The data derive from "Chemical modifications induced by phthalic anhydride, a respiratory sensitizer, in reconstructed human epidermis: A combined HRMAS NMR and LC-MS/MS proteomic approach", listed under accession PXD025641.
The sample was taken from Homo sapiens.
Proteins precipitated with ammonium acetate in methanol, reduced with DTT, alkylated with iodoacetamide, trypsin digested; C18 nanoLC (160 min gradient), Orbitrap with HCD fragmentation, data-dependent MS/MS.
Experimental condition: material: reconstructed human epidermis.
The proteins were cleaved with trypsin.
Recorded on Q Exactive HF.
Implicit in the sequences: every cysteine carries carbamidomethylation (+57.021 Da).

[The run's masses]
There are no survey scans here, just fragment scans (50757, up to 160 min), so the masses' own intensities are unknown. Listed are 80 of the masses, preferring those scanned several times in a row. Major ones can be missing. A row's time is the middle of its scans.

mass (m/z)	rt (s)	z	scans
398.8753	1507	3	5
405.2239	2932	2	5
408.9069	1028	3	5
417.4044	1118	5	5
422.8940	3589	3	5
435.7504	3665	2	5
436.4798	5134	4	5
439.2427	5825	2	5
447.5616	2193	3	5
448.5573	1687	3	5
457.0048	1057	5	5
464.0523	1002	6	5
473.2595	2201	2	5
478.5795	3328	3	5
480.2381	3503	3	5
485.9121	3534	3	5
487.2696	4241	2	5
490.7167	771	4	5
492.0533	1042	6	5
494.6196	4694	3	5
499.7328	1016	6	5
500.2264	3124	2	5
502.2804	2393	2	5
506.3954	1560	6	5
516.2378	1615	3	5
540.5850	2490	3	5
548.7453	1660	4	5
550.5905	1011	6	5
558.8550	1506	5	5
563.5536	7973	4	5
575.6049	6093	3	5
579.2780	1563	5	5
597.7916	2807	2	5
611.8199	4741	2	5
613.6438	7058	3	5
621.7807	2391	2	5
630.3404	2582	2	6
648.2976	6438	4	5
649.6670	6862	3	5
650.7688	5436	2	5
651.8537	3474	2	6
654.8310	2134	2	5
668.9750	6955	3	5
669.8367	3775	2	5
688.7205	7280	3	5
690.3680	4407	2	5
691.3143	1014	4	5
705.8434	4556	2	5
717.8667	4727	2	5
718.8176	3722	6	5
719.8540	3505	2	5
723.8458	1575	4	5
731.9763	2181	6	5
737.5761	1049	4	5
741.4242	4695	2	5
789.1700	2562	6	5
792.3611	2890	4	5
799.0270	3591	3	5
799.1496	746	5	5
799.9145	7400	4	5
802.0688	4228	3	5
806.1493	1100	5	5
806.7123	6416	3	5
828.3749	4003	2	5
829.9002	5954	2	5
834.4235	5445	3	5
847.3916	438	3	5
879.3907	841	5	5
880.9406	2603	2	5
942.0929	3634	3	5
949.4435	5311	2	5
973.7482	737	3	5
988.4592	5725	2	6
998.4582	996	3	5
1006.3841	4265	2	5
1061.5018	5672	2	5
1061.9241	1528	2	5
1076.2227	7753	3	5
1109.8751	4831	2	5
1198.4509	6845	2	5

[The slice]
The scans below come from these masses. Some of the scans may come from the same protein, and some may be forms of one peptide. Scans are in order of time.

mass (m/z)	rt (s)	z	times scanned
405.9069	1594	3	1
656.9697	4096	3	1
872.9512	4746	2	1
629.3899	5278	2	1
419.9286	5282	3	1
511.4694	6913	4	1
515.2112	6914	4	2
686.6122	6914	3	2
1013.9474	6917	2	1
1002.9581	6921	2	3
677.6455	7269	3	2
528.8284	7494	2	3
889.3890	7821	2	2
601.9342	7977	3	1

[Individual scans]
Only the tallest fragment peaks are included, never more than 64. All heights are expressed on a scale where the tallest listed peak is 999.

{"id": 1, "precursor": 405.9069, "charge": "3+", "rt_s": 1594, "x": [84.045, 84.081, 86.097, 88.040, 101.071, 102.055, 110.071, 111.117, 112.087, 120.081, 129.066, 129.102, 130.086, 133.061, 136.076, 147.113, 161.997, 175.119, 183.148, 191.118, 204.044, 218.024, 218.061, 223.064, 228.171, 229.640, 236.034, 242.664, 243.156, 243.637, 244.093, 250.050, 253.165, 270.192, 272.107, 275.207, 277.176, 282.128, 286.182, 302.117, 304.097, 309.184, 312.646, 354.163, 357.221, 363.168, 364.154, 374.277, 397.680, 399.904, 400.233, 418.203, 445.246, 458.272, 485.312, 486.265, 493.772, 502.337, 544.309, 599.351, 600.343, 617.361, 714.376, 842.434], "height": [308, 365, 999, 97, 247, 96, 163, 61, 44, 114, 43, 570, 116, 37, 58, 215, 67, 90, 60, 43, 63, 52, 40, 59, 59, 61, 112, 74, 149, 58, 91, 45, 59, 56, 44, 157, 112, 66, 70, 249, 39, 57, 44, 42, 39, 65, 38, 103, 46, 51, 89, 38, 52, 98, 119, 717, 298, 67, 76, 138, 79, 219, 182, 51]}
Proposed peptide: IRSEIENVKK - 99%
Source protein: Keratin, type II cytoskeletal 71 (KRT71, Q3SY84) (or a close relative)
Assignments: y1 at 147.113 | y2 at 275.207 | y3 at 374.277 | y5 at 617.361 | y5(2+) at 309.184 | b2 at 270.192 | b3 at 357.221 | b4 at 486.265 | b4(2+) at 243.637 | b5 at 599.351 | b7 at 842.434 | y1-18 at 129.102 | y1-17 at 130.086 | b2-17 at 253.165 | a4 at 458.272 | precursor-18(3+) at 399.904 | precursor-17(3+) at 400.233 | imm. E-18 at 84.045 | imm. K-17 at 84.081 | imm. L/I at 86.097 | imm. E at 102.055 | imm. R-17 at 112.087

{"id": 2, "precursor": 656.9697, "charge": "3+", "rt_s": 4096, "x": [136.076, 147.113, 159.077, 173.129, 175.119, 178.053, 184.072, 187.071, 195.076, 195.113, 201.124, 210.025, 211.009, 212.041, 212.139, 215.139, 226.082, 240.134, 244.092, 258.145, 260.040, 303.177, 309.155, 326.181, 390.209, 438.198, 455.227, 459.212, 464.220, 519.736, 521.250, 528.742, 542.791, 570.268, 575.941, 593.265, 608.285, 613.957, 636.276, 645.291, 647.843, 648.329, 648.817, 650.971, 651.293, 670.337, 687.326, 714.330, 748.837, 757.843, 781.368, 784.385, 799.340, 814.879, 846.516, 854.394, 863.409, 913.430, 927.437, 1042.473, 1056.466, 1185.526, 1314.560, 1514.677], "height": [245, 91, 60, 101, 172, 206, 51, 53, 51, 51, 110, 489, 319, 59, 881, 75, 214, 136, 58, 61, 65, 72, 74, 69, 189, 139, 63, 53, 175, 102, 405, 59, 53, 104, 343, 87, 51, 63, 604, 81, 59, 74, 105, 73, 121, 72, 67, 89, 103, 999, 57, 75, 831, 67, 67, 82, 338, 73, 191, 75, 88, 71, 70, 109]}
Proposed peptide: SNPRSLEEEKYDMSGAR - 90%
Source protein: Caspase-14 (CASP14, P31944)
Assignments: y1 at 175.119 | y3 at 303.177 | y4 at 390.209 | y5 at 521.250 | y6 at 636.276 | y7 at 799.340 | y8 at 927.437 | y8(2+) at 464.220 | y9 at 1056.466 | y9(2+) at 528.742 | y10 at 1185.526 | y10(2+) at 593.265 | y11 at 1314.560 | y12(2+) at 714.330 | y13 at 1514.677 | y13(2+) at 757.843 | b8 at 913.430 | b9 at 1042.473 | y9-18(2+) at 519.736 | y13-18(2+) at 748.837 | b2-18 at 184.072 | precursor-18(3+) at 650.971 | precursor-17(3+) at 651.293 | internal SL-28 at 173.129 | internal SL at 201.124 | internal EK-18 at 240.134 | internal EK at 258.145 | imm. Y at 136.076

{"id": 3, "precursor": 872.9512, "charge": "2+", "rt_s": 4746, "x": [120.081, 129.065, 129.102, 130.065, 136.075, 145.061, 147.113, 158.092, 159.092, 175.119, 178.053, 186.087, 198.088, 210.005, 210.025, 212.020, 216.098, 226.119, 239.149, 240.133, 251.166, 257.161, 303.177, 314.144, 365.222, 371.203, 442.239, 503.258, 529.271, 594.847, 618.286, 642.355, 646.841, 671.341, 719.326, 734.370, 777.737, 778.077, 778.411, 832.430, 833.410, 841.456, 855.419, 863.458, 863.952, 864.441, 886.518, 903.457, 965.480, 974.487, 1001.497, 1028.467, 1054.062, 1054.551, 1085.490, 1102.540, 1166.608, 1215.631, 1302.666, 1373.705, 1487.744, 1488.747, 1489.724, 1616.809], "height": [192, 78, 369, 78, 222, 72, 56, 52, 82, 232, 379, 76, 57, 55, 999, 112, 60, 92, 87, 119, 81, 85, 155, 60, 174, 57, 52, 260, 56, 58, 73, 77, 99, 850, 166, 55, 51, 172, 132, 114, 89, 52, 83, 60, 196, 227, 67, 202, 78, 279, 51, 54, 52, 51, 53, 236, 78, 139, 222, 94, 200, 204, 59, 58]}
Proposed peptide: KQNASLQAAITDAEQR via the M+1 peak - 90%
Assignments: y1 at 175.119 | y2 at 303.177 | y4 at 503.258 | y5 at 618.286 | y6 at 719.326 | y8 at 903.457 | y9 at 974.487 | y10 at 1102.540 | y11 at 1215.631 | y12 at 1302.666 | y13 at 1373.705 | y14 at 1487.744 | b2 at 257.161 | b3 at 371.203 | b4 at 442.239 | b5 at 529.271 | b6 at 642.355 | b8 at 841.456 | y1-17 at 158.092 | b2-18 at 239.149 | b2-17 at 240.133 | precursor-18(2+) at 863.458 | precursor-17(2+) at 863.952 | internal QNA at 314.144 | y14 13C at 1488.747

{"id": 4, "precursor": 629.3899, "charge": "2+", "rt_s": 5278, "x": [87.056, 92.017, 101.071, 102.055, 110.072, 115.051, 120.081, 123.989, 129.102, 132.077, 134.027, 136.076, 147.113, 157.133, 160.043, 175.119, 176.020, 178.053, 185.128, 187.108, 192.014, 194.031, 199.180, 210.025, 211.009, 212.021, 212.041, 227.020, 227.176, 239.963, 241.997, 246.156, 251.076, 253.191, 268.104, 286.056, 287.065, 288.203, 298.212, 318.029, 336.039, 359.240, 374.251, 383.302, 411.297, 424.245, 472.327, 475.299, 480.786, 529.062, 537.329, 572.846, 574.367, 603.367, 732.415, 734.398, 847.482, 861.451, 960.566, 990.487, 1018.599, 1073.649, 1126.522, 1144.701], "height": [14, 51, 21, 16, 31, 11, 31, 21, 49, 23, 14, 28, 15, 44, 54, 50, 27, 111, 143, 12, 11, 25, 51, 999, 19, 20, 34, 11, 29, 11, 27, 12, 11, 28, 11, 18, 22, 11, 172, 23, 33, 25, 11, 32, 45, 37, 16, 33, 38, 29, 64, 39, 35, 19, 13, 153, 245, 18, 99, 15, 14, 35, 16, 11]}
Proposed peptide: LALILCVTKAR - 99%
Source protein: Caspase-14 (CASP14, P31944)
Assignments: y1 at 175.119 | y2 at 246.156 | y3 at 374.251 | y4 at 475.299 | y5 at 574.367 | y6 at 734.398 | y7 at 847.482 | y7(2+) at 424.245 | y8 at 960.566 | y8(2+) at 480.786 | y9 at 1073.649 | y9(2+) at 537.329 | y10(2+) at 572.846 | b2 at 185.128 | b3 at 298.212 | b4 at 411.297 | a2 at 157.133 | a4 at 383.302

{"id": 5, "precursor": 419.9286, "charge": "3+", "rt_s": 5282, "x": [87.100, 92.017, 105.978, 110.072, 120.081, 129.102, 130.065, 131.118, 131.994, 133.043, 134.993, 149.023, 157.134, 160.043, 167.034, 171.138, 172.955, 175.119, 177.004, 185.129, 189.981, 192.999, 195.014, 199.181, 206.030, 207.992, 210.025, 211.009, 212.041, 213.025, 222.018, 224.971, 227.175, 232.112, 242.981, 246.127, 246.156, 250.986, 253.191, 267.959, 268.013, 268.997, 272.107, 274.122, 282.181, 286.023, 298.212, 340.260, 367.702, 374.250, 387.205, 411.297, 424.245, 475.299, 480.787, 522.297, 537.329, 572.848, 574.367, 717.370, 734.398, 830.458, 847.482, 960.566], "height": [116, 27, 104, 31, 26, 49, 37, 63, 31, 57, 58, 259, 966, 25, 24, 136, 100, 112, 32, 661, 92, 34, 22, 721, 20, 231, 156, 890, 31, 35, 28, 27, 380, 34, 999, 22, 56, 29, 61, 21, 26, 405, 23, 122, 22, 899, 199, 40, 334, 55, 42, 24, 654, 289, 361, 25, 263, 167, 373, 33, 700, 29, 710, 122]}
The same neutral mass as scan 4, in a different charge state and at about the same time. Recurring here: that scan's y5, y6, y7, y7(2+), y8, y8(2+), y9(2+) and y10(2+).
Proposed peptide: LALILCVTKAR - 99%
Source protein: Caspase-14 (CASP14, P31944)
Assignments: y1 at 175.119 | y2 at 246.156 | y3 at 374.250 | y4 at 475.299 | y5 at 574.367 | y6 at 734.398 | y6(2+) at 367.702 | y7 at 847.482 | y7(2+) at 424.245 | y8 at 960.566 | y8(2+) at 480.787 | y9(2+) at 537.329 | y10(2+) at 572.848 | b2 at 185.129 | b3 at 298.212 | b4 at 411.297 | y6-17 at 717.370 | y7-17 at 830.458 | a2 at 157.134 | internal LI-28 at 199.181 | internal LI at 227.175 | internal LC-28 at 246.127 | internal LC at 274.122 | internal LIL at 340.260 | internal ILC at 387.205 | imm. C(cam) at 133.043

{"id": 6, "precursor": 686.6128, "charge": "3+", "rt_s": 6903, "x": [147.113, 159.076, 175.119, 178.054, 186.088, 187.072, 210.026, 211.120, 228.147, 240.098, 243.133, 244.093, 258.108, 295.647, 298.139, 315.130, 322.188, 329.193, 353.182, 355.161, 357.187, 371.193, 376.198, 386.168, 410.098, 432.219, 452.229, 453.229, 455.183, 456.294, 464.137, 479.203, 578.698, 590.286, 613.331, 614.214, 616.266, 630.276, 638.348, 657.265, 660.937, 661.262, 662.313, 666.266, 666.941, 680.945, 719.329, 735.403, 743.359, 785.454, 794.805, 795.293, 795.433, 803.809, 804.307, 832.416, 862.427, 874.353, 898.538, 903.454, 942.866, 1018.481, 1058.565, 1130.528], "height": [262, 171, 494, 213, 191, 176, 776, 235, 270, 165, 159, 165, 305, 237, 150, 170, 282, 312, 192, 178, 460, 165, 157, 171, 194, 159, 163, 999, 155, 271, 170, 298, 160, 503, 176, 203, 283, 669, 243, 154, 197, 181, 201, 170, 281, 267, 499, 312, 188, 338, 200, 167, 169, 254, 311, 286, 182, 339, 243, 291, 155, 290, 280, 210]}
Proposed peptide: AREGSEEDLDALEHMFR with an iron(III) ion in place of three protons (+52.911 Da) (unlocalised) - 90%
Source protein: Caspase-14 (CASP14, P31944)
Assignments: y1 at 175.119 | y2 at 322.188 | y3 at 453.229 | y4 at 590.286 | y4(2+) at 295.647 | y5 at 719.329 | y6 at 832.416 | y7 at 903.454 | y7(2+) at 452.229 | y8 at 1018.481 | b2 at 228.147 | b3 at 357.187 | b8(2+) at 464.137 | b2-17 at 211.120 | a3 at 329.193 | precursor-17(3+) at 680.945

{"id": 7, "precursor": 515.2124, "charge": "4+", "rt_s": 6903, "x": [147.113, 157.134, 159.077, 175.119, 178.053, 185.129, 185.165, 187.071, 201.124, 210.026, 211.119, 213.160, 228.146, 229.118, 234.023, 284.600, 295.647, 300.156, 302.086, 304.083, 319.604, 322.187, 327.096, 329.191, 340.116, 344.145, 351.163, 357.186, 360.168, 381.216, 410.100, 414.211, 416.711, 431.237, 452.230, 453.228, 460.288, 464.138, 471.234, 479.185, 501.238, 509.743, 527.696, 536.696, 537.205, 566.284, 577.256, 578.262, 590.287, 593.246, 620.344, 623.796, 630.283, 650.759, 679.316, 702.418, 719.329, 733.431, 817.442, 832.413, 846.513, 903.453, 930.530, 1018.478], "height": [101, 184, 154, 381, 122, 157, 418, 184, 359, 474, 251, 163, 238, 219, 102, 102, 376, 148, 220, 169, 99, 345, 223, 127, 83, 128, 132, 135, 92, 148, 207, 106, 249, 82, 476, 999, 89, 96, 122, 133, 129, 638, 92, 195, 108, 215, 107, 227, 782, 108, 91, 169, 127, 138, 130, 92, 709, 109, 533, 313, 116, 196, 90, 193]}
Same neutral mass as scan 6, in a different charge state and at about the same time. A modification may sit on another residue here, which would move the fragments between the two sites. Recurring here: that scan's y3, y4, y4(2+), y5, y6, y7, y7(2+) and y8.
Proposed peptide: AREGSEEDLDALEHMFR with an iron(III) ion in place of three protons (+52.911 Da); the site is not settled - 90%
Source protein: Caspase-14 (CASP14, P31944)
Assignments: y1 at 175.119 | y2 at 322.187 | y3 at 453.228 | y4 at 590.287 | y4(2+) at 295.647 | y5 at 719.329 | y5(2+) at 360.168 | y6 at 832.413 | y6(2+) at 416.711 | y7 at 903.453 | y7(2+) at 452.230 | y8 at 1018.478 | y8(2+) at 509.743 | y9(2+) at 566.284 | y10(2+) at 623.796 | b2 at 228.146 | b3 at 357.186 | b4 at 414.211 | b5 at 501.238 | b8(2+) at 464.138 | y5-18(2+) at 351.163 | y11-18(2+) at 679.316 | b2-17 at 211.119 | a3 at 329.191 | internal AL-28 at 157.134 | internal EG-28 at 159.077 | internal AL at 185.129 | internal EG at 187.071 | internal DL-28 at 201.124 | internal DL at 229.118 | internal LDA at 300.156 | internal DLD at 344.145

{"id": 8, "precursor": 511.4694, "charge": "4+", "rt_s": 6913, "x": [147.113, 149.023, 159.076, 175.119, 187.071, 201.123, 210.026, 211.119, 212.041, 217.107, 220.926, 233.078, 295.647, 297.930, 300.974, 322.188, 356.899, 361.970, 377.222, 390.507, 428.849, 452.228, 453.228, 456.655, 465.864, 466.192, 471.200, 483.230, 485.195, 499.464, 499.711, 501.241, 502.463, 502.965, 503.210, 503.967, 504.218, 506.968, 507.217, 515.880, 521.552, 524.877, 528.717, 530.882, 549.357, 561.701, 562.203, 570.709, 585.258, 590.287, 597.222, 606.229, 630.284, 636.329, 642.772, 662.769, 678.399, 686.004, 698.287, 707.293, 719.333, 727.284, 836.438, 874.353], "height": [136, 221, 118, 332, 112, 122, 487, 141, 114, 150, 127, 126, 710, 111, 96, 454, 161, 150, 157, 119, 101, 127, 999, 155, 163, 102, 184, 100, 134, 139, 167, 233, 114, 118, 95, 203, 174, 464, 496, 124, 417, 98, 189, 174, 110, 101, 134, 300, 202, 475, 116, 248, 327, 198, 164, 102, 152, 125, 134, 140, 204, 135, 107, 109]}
Compared with scan 6, the neutral mass is about 14.97 Da lighter. Shared peaks include that scan's y1, y2, y3, y4, y4(2+), y5 and y7(2+).
Proposed peptide: AREGSEEDLDALEHMFR and a calcium ion in place of two protons (+37.947 Da), position not fixed by the fragments - 90%
Source protein: Caspase-14 (CASP14, P31944)
Assignments: y1 at 175.119 | y2 at 322.188 | y3 at 453.228 | y4 at 590.287 | y4(2+) at 295.647 | y5 at 719.333 | y7(2+) at 452.228 | y8(2+) at 528.717 | y9(2+) at 585.258 | y9(3+) at 390.507 | y10(2+) at 642.772 | y10(3+) at 428.849 | y11(2+) at 707.293 | b5 at 501.241 | b6 at 630.284 | b8 at 874.353 | b10(2+) at 570.709 | b11(2+) at 606.229 | b12(2+) at 662.769 | b14(3+) at 530.882 | y11-18(2+) at 698.287 | b2-17 at 211.119 | b5-18 at 483.230 | b10-18(2+) at 561.701 | b11-18(2+) at 597.222 | precursor-18(4+) at 506.968 | precursor-17(4+) at 507.217 | internal EG-28 at 159.076 | internal EG at 187.071 | b10-18(2+) 13C at 562.203

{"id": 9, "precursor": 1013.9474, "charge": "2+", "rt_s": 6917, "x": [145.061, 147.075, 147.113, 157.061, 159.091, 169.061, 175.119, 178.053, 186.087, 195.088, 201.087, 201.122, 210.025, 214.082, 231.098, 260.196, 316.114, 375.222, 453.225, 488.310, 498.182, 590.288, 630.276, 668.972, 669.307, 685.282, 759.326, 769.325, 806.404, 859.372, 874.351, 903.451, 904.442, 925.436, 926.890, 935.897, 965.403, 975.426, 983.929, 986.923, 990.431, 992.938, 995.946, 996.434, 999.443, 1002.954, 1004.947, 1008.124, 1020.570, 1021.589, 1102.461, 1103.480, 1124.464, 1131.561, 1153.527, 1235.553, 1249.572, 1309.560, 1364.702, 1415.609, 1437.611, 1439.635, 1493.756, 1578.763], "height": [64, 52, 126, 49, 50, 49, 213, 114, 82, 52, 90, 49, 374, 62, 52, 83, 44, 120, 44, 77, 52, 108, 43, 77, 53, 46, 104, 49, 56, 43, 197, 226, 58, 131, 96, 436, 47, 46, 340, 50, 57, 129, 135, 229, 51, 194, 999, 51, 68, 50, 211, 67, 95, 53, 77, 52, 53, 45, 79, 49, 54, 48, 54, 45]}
Proposed peptide: AREGSEEDLDALEHMFR + a sodium ion in place of a proton (+21.982 Da) (site open) - 40%
Source protein: Caspase-14 (CASP14, P31944), if the peptide is right
Assignments: y1 at 175.119 | y3 at 453.225 | y4 at 590.288 | y7 at 925.436 | y9 at 1153.527 | b6 at 630.276 | b7 at 759.326 | b8 at 874.351 | b10 at 1102.461 | b13 at 1437.611 | b16(2+) at 926.890 | precursor-18(2+) at 1004.947

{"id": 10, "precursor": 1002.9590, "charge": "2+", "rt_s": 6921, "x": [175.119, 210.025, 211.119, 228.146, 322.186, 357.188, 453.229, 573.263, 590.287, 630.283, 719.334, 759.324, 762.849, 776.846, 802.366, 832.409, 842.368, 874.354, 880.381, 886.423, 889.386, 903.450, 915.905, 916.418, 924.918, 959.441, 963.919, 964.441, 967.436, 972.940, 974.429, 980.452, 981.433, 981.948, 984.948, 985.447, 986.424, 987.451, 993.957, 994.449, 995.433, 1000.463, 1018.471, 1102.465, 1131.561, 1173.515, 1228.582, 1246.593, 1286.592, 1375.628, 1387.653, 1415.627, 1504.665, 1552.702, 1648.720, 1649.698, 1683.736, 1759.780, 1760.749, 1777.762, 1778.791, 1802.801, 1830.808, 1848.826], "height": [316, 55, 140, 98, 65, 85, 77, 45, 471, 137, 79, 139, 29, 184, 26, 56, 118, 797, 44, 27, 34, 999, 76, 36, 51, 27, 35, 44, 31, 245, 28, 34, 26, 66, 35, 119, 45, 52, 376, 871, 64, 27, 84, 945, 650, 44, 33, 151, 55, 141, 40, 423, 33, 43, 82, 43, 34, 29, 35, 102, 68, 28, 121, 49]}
Against scan 8, the neutral mass is about 37.95 Da lighter. Shared peaks include that scan's b6, b8, y1, y2, y3, y4 and y5.
Proposed peptide: AREGSEEDLDALEHMFR - 99%
Source protein: Caspase-14 (CASP14, P31944)
Assignments: y1 at 175.119 | y2 at 322.186 | y3 at 453.229 | y4 at 590.287 | y5 at 719.334 | y6 at 832.409 | y7 at 903.450 | y8 at 1018.471 | y9 at 1131.561 | y10 at 1246.593 | y11 at 1375.628 | y12 at 1504.665 | y14 at 1648.720 | y15 at 1777.762 | y15(2+) at 889.386 | y16(2+) at 967.436 | b2 at 228.146 | b3 at 357.188 | b6 at 630.283 | b7 at 759.324 | b8 at 874.354 | b9 at 987.451 | b10 at 1102.465 | b11 at 1173.515 | b12 at 1286.592 | b13 at 1415.627 | b14 at 1552.702 | b14(2+) at 776.846 | b15 at 1683.736 | b15(2+) at 842.368 | b16 at 1830.808 | b16(2+) at 915.905 | y4-17 at 573.263 | y7-17 at 886.423 | y8-18 at 1000.463 | y10-18 at 1228.582 | y15-18 at 1759.780 | y15-17 at 1760.749 | y15-18(2+) at 880.381 | b2-17 at 211.119 | a9 at 959.441 | a16 at 1802.801 | precursor-18(2+) at 993.957 | precursor-17(2+) at 994.449

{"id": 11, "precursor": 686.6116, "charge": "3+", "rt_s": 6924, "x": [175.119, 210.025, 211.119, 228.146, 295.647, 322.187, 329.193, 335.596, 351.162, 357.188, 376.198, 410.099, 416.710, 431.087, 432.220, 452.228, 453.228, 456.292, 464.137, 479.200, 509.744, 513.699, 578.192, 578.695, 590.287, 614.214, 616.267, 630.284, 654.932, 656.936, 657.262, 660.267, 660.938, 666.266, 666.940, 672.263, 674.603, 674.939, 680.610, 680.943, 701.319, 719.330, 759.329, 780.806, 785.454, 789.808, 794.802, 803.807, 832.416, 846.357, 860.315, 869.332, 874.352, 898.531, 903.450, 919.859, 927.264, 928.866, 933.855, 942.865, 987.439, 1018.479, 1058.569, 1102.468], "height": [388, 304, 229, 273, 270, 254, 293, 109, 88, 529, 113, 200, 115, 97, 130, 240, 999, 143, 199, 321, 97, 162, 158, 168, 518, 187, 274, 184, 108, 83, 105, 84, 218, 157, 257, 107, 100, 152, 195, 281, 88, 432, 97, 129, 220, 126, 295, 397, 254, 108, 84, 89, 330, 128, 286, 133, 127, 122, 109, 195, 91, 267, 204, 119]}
Same precursor as scan 6 and at about the same time. Shared peaks include scan 6's y3, y4, y4(2+), y5, y6, y7, y7(2+) and y8.
Proposed peptide: AREGSEEDLDALEHMFR with an iron(III) ion in place of three protons (+52.911 Da); the site is not settled - 90%
Source protein: Caspase-14 (CASP14, P31944)
Assignments: y1 at 175.119 | y2 at 322.187 | y3 at 453.228 | y4 at 590.287 | y4(2+) at 295.647 | y5 at 719.330 | y6 at 832.416 | y6(2+) at 416.710 | y7 at 903.450 | y7(2+) at 452.228 | y8 at 1018.479 | y8(2+) at 509.744 | b2 at 228.146 | b3 at 357.188 | b6 at 630.284 | b7 at 759.329 | b8 at 927.264 | b8(2+) at 464.137 | b10(2+) at 578.192 | y5-18 at 701.319 | y5-18(2+) at 351.162 | b2-17 at 211.119 | b15-17(2+) at 860.315 | a3 at 329.193 | precursor-18(3+) at 680.610 | b10(2+) 13C at 578.695 | precursor-18(3+) 13C at 680.943

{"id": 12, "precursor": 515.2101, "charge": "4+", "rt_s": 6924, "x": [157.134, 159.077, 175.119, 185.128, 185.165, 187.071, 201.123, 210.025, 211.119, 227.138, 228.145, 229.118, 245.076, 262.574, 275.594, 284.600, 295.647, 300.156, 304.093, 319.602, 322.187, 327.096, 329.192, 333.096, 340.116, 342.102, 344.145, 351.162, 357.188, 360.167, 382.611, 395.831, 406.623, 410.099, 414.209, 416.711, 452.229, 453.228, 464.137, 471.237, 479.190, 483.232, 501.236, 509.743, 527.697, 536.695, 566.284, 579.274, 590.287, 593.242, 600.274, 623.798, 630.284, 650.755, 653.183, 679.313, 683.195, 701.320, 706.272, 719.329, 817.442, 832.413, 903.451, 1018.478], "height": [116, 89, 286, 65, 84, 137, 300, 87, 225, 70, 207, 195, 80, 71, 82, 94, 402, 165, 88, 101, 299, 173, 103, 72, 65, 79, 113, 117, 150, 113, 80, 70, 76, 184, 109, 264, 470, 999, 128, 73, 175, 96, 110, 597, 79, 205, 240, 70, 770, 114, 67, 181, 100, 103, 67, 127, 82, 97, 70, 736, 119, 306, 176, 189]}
Same neutral mass as scan 11, in a different charge state and at about the same time. A modification may sit on another residue here, which would move the fragments between the two sites. Recurring here: scan 11's y4(2+), y5, y6, y6(2+), y7, y7(2+), y8 and y8(2+).
Proposed peptide: AREGSEEDLDALEHMFR with an iron(III) ion in place of three protons (+52.911 Da); the site is not settled - 90%
Source protein: Caspase-14 (CASP14, P31944)
Assignments: y1 at 175.119 | y2 at 322.187 | y3 at 453.228 | y4 at 590.287 | y4(2+) at 295.647 | y5 at 719.329 | y5(2+) at 360.167 | y6 at 832.413 | y6(2+) at 416.711 | y7 at 903.451 | y7(2+) at 452.229 | y8 at 1018.478 | y8(2+) at 509.743 | y9(2+) at 566.284 | y10(2+) at 623.798 | b2 at 228.145 | b3 at 357.188 | b4 at 414.209 | b5 at 501.236 | b6 at 683.195 | b6(2+) at 342.102 | b7(2+) at 406.623 | b8(2+) at 464.137 | y5-18 at 701.320 | y5-18(2+) at 351.162 | y11-18(2+) at 679.313 | b2-17 at 211.119 | b5-18 at 483.232 | b6-18(2+) at 333.096 | a3 at 329.192 | internal AL-28 at 157.134 | internal EG-28 at 159.077 | internal AL at 185.128 | internal EG at 187.071 | internal DL-28 at 201.123 | internal DL at 229.118 | internal ED at 245.076 | internal LDA at 300.156 | internal DLD at 344.145

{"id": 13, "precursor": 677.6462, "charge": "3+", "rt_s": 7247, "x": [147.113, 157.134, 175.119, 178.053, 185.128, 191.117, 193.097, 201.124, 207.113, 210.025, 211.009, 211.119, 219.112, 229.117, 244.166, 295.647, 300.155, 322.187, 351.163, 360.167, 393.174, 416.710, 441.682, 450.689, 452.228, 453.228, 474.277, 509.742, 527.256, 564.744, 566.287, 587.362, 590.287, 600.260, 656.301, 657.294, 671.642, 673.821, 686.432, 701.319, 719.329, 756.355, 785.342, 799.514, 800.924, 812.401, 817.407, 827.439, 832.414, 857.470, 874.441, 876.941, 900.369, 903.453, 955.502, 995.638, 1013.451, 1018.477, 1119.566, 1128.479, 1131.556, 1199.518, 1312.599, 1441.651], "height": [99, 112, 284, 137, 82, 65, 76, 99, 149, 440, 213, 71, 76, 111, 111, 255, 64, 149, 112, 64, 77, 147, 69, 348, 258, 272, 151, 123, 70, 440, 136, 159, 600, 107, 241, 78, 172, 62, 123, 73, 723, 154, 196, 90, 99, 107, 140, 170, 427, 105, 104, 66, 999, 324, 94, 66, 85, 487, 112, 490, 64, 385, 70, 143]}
Proposed peptide: not identified

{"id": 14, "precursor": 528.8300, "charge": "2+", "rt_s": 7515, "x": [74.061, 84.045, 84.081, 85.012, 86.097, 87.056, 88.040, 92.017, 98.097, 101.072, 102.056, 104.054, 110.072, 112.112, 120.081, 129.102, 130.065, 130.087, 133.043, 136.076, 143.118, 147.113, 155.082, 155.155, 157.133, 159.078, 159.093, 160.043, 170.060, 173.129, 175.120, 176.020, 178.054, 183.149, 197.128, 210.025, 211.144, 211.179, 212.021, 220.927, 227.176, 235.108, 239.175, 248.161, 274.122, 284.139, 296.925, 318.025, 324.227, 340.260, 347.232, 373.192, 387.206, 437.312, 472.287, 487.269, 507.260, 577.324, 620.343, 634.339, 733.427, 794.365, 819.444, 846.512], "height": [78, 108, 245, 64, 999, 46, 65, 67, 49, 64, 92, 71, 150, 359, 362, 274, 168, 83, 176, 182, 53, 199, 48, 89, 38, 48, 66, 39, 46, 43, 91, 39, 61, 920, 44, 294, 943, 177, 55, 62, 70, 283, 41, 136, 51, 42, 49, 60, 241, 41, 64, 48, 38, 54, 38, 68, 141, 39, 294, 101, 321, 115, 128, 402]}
Proposed peptide: (+26)-LALILCVTK - 75%
Source protein: Caspase-14 (CASP14, P31944), if the peptide is right
Assignments: y1 at 147.113 | y2 at 248.161 | y3 at 347.232 | y4 at 507.260 | y5 at 620.343 | y6 at 733.427 | y7 at 846.512 | b2 at 211.144 | b3 at 324.227 | b4 at 437.312 | y1-18 at 129.102 | y1-17 at 130.087 | a1 at 112.112 | a2 at 183.149 | internal LI at 227.176 | internal LC at 274.122 | internal LIL at 340.260 | internal LCV at 373.192 | internal ILC at 387.206 | imm. T at 74.061 | imm. K-17 at 84.081 | imm. L/I at 86.097 | imm. C(cam) at 133.043

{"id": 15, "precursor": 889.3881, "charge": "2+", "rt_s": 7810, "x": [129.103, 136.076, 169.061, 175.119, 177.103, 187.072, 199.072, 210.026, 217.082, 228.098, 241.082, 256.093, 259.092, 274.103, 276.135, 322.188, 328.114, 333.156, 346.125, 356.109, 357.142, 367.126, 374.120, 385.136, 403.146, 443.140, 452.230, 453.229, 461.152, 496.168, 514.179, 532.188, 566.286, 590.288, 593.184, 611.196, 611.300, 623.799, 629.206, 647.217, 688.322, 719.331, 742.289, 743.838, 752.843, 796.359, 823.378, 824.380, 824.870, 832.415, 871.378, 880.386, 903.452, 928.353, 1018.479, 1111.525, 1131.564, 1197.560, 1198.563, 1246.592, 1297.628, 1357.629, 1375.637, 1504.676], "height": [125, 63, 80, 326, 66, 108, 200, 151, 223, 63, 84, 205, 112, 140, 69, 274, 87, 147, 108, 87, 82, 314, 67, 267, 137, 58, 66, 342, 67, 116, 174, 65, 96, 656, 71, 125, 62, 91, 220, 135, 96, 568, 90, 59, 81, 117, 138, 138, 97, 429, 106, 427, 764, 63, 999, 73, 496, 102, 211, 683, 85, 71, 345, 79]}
Against scan 10, the neutral mass is about 227.14 Da lighter. Recurring here: that scan's y5, y6, y7, y8, y9, y10, y11 and y12. Moved by the same mass: that scan's b6 to 403.146 (b4 here), b7 to 532.188 (b5 here), b8 to 647.217 (b6 here).
Proposed peptide: EGSEEDLDALEHMFR - 99%
Source protein: Caspase-14 (CASP14, P31944)
Assignments: y1 at 175.119 | y2 at 322.188 | y3 at 453.229 | y4 at 590.288 | y5 at 719.331 | y6 at 832.415 | y7 at 903.452 | y7(2+) at 452.230 | y8 at 1018.479 | y9 at 1131.564 | y9(2+) at 566.286 | y10 at 1246.592 | y10(2+) at 623.799 | y11 at 1375.637 | y11(2+) at 688.322 | y12 at 1504.676 | y12(2+) at 752.843 | y13(2+) at 796.359 | y14(2+) at 824.870 | b2 at 187.072 | b3 at 274.103 | b4 at 403.146 | b5 at 532.188 | b6 at 647.217 | y11-18 at 1357.629 | y12-18(2+) at 743.838 | b2-18 at 169.061 | b3-18 at 256.093 | b4-18 at 385.136 | b5-18 at 514.179 | b6-18 at 629.206 | b7-18 at 742.289 | b9-18 at 928.353 | precursor-18(2+) at 880.386 | internal SE-18 at 199.072 | internal SE at 217.082 | internal EE-18 at 241.082 | internal EE at 259.092 | internal SEE-18 at 328.114 | internal SEE at 346.125 | internal EED-18 at 356.109 | internal EED at 374.120 | internal SEED at 461.152

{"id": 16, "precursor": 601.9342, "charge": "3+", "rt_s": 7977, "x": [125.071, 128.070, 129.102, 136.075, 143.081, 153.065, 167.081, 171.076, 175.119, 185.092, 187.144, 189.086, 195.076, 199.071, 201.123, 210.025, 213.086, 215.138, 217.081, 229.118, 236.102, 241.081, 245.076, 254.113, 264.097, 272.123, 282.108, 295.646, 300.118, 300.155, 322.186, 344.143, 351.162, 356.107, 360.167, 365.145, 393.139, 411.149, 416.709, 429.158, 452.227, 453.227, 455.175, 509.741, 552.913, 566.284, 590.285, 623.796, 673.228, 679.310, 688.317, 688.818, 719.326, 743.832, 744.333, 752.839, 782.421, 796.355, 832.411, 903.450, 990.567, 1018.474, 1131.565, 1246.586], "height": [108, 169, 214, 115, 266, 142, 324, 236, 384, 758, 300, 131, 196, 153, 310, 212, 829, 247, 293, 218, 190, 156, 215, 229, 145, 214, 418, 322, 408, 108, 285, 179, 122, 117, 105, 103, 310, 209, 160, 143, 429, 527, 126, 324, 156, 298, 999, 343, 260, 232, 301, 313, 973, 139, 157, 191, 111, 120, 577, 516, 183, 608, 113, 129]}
Compared with scan 15, this peptide measures about 26.02 Da heavier. Recurring here: scan 15's y8, y9, y9(2+), y10, y10(2+), y11(2+), y12(2+) and y13(2+). Shifted by that mass: scan 15's b2 to 213.086, b3 to 300.118, b4 to 429.158, b6 to 673.228.
Proposed peptide: (+26)-EGSEEDLDALEHMFR - 90%
Source protein: Caspase-14 (CASP14, P31944)
Assignments: y1 at 175.119 | y2 at 322.186 | y3 at 453.227 | y4 at 590.285 | y4(2+) at 295.646 | y5 at 719.326 | y5(2+) at 360.167 | y6 at 832.411 | y6(2+) at 416.709 | y7 at 903.450 | y7(2+) at 452.227 | y8 at 1018.474 | y8(2+) at 509.741 | y9 at 1131.565 | y9(2+) at 566.284 | y10 at 1246.586 | y10(2+) at 623.796 | y11(2+) at 688.317 | y12(2+) at 752.839 | y13(2+) at 796.355 | b2 at 213.086 | b3 at 300.118 | b4 at 429.158 | b6 at 673.228 | y5-18(2+) at 351.162 | y11-18(2+) at 679.310 | y12-18(2+) at 743.832 | b2-18 at 195.076 | b3-18 at 282.108 | b4-18 at 411.149 | a1 at 128.070 | a2 at 185.092 | a3 at 272.123 | internal SE-28 at 189.086 | internal SE-18 at 199.071 | internal DL-28 at 201.123 | internal SE at 217.081 | internal DL at 229.118 | internal ED at 245.076 | internal LDA at 300.155 | internal DLD at 344.143 | y11(2+) 13C at 688.818 | y12-18(2+) 13C at 744.333

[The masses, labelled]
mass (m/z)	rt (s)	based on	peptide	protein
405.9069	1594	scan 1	IRSEIENVKK	KRT71 (or a close relative)
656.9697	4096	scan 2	SNPRSLEEEKYDMSGAR	CASP14
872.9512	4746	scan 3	KQNASLQAAITDAEQR via the M+1 peak	-
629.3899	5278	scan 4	LALILCVTKAR	CASP14
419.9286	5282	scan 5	LALILCVTKAR	CASP14
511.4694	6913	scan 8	AREGSEEDLDALEHMFR, carrying a calcium ion in place of two protons (+37.947 Da) at an undetermined site	CASP14
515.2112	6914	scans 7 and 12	AREGSEEDLDALEHMFR + an iron(III) ion in place of three protons (+52.911 Da) (site open)	CASP14
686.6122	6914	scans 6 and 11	AREGSEEDLDALEHMFR, carrying an iron(III) ion in place of three protons (+52.911 Da) at an undetermined site	CASP14
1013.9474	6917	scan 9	AREGSEEDLDALEHMFR with a sodium ion in place of a proton (+21.982 Da) (unlocalised) (only a guess)	CASP14, if the peptide is right
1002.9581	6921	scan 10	AREGSEEDLDALEHMFR	CASP14
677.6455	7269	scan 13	unknown	-
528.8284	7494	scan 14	(+26)-LALILCVTK (uncertain)	CASP14, if the peptide is right
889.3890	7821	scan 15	EGSEEDLDALEHMFR	CASP14
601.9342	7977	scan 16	(+26)-EGSEEDLDALEHMFR	CASP14

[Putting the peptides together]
- Scans 2, 4, 5, 6, 7, 8, 10, 11, 12, 15 and 16: 4 peptides of Caspase-14 (CASP14, P31944). These scans cover residues 2-44 of its 242 residues. Scans 9 and 14 may belong here too.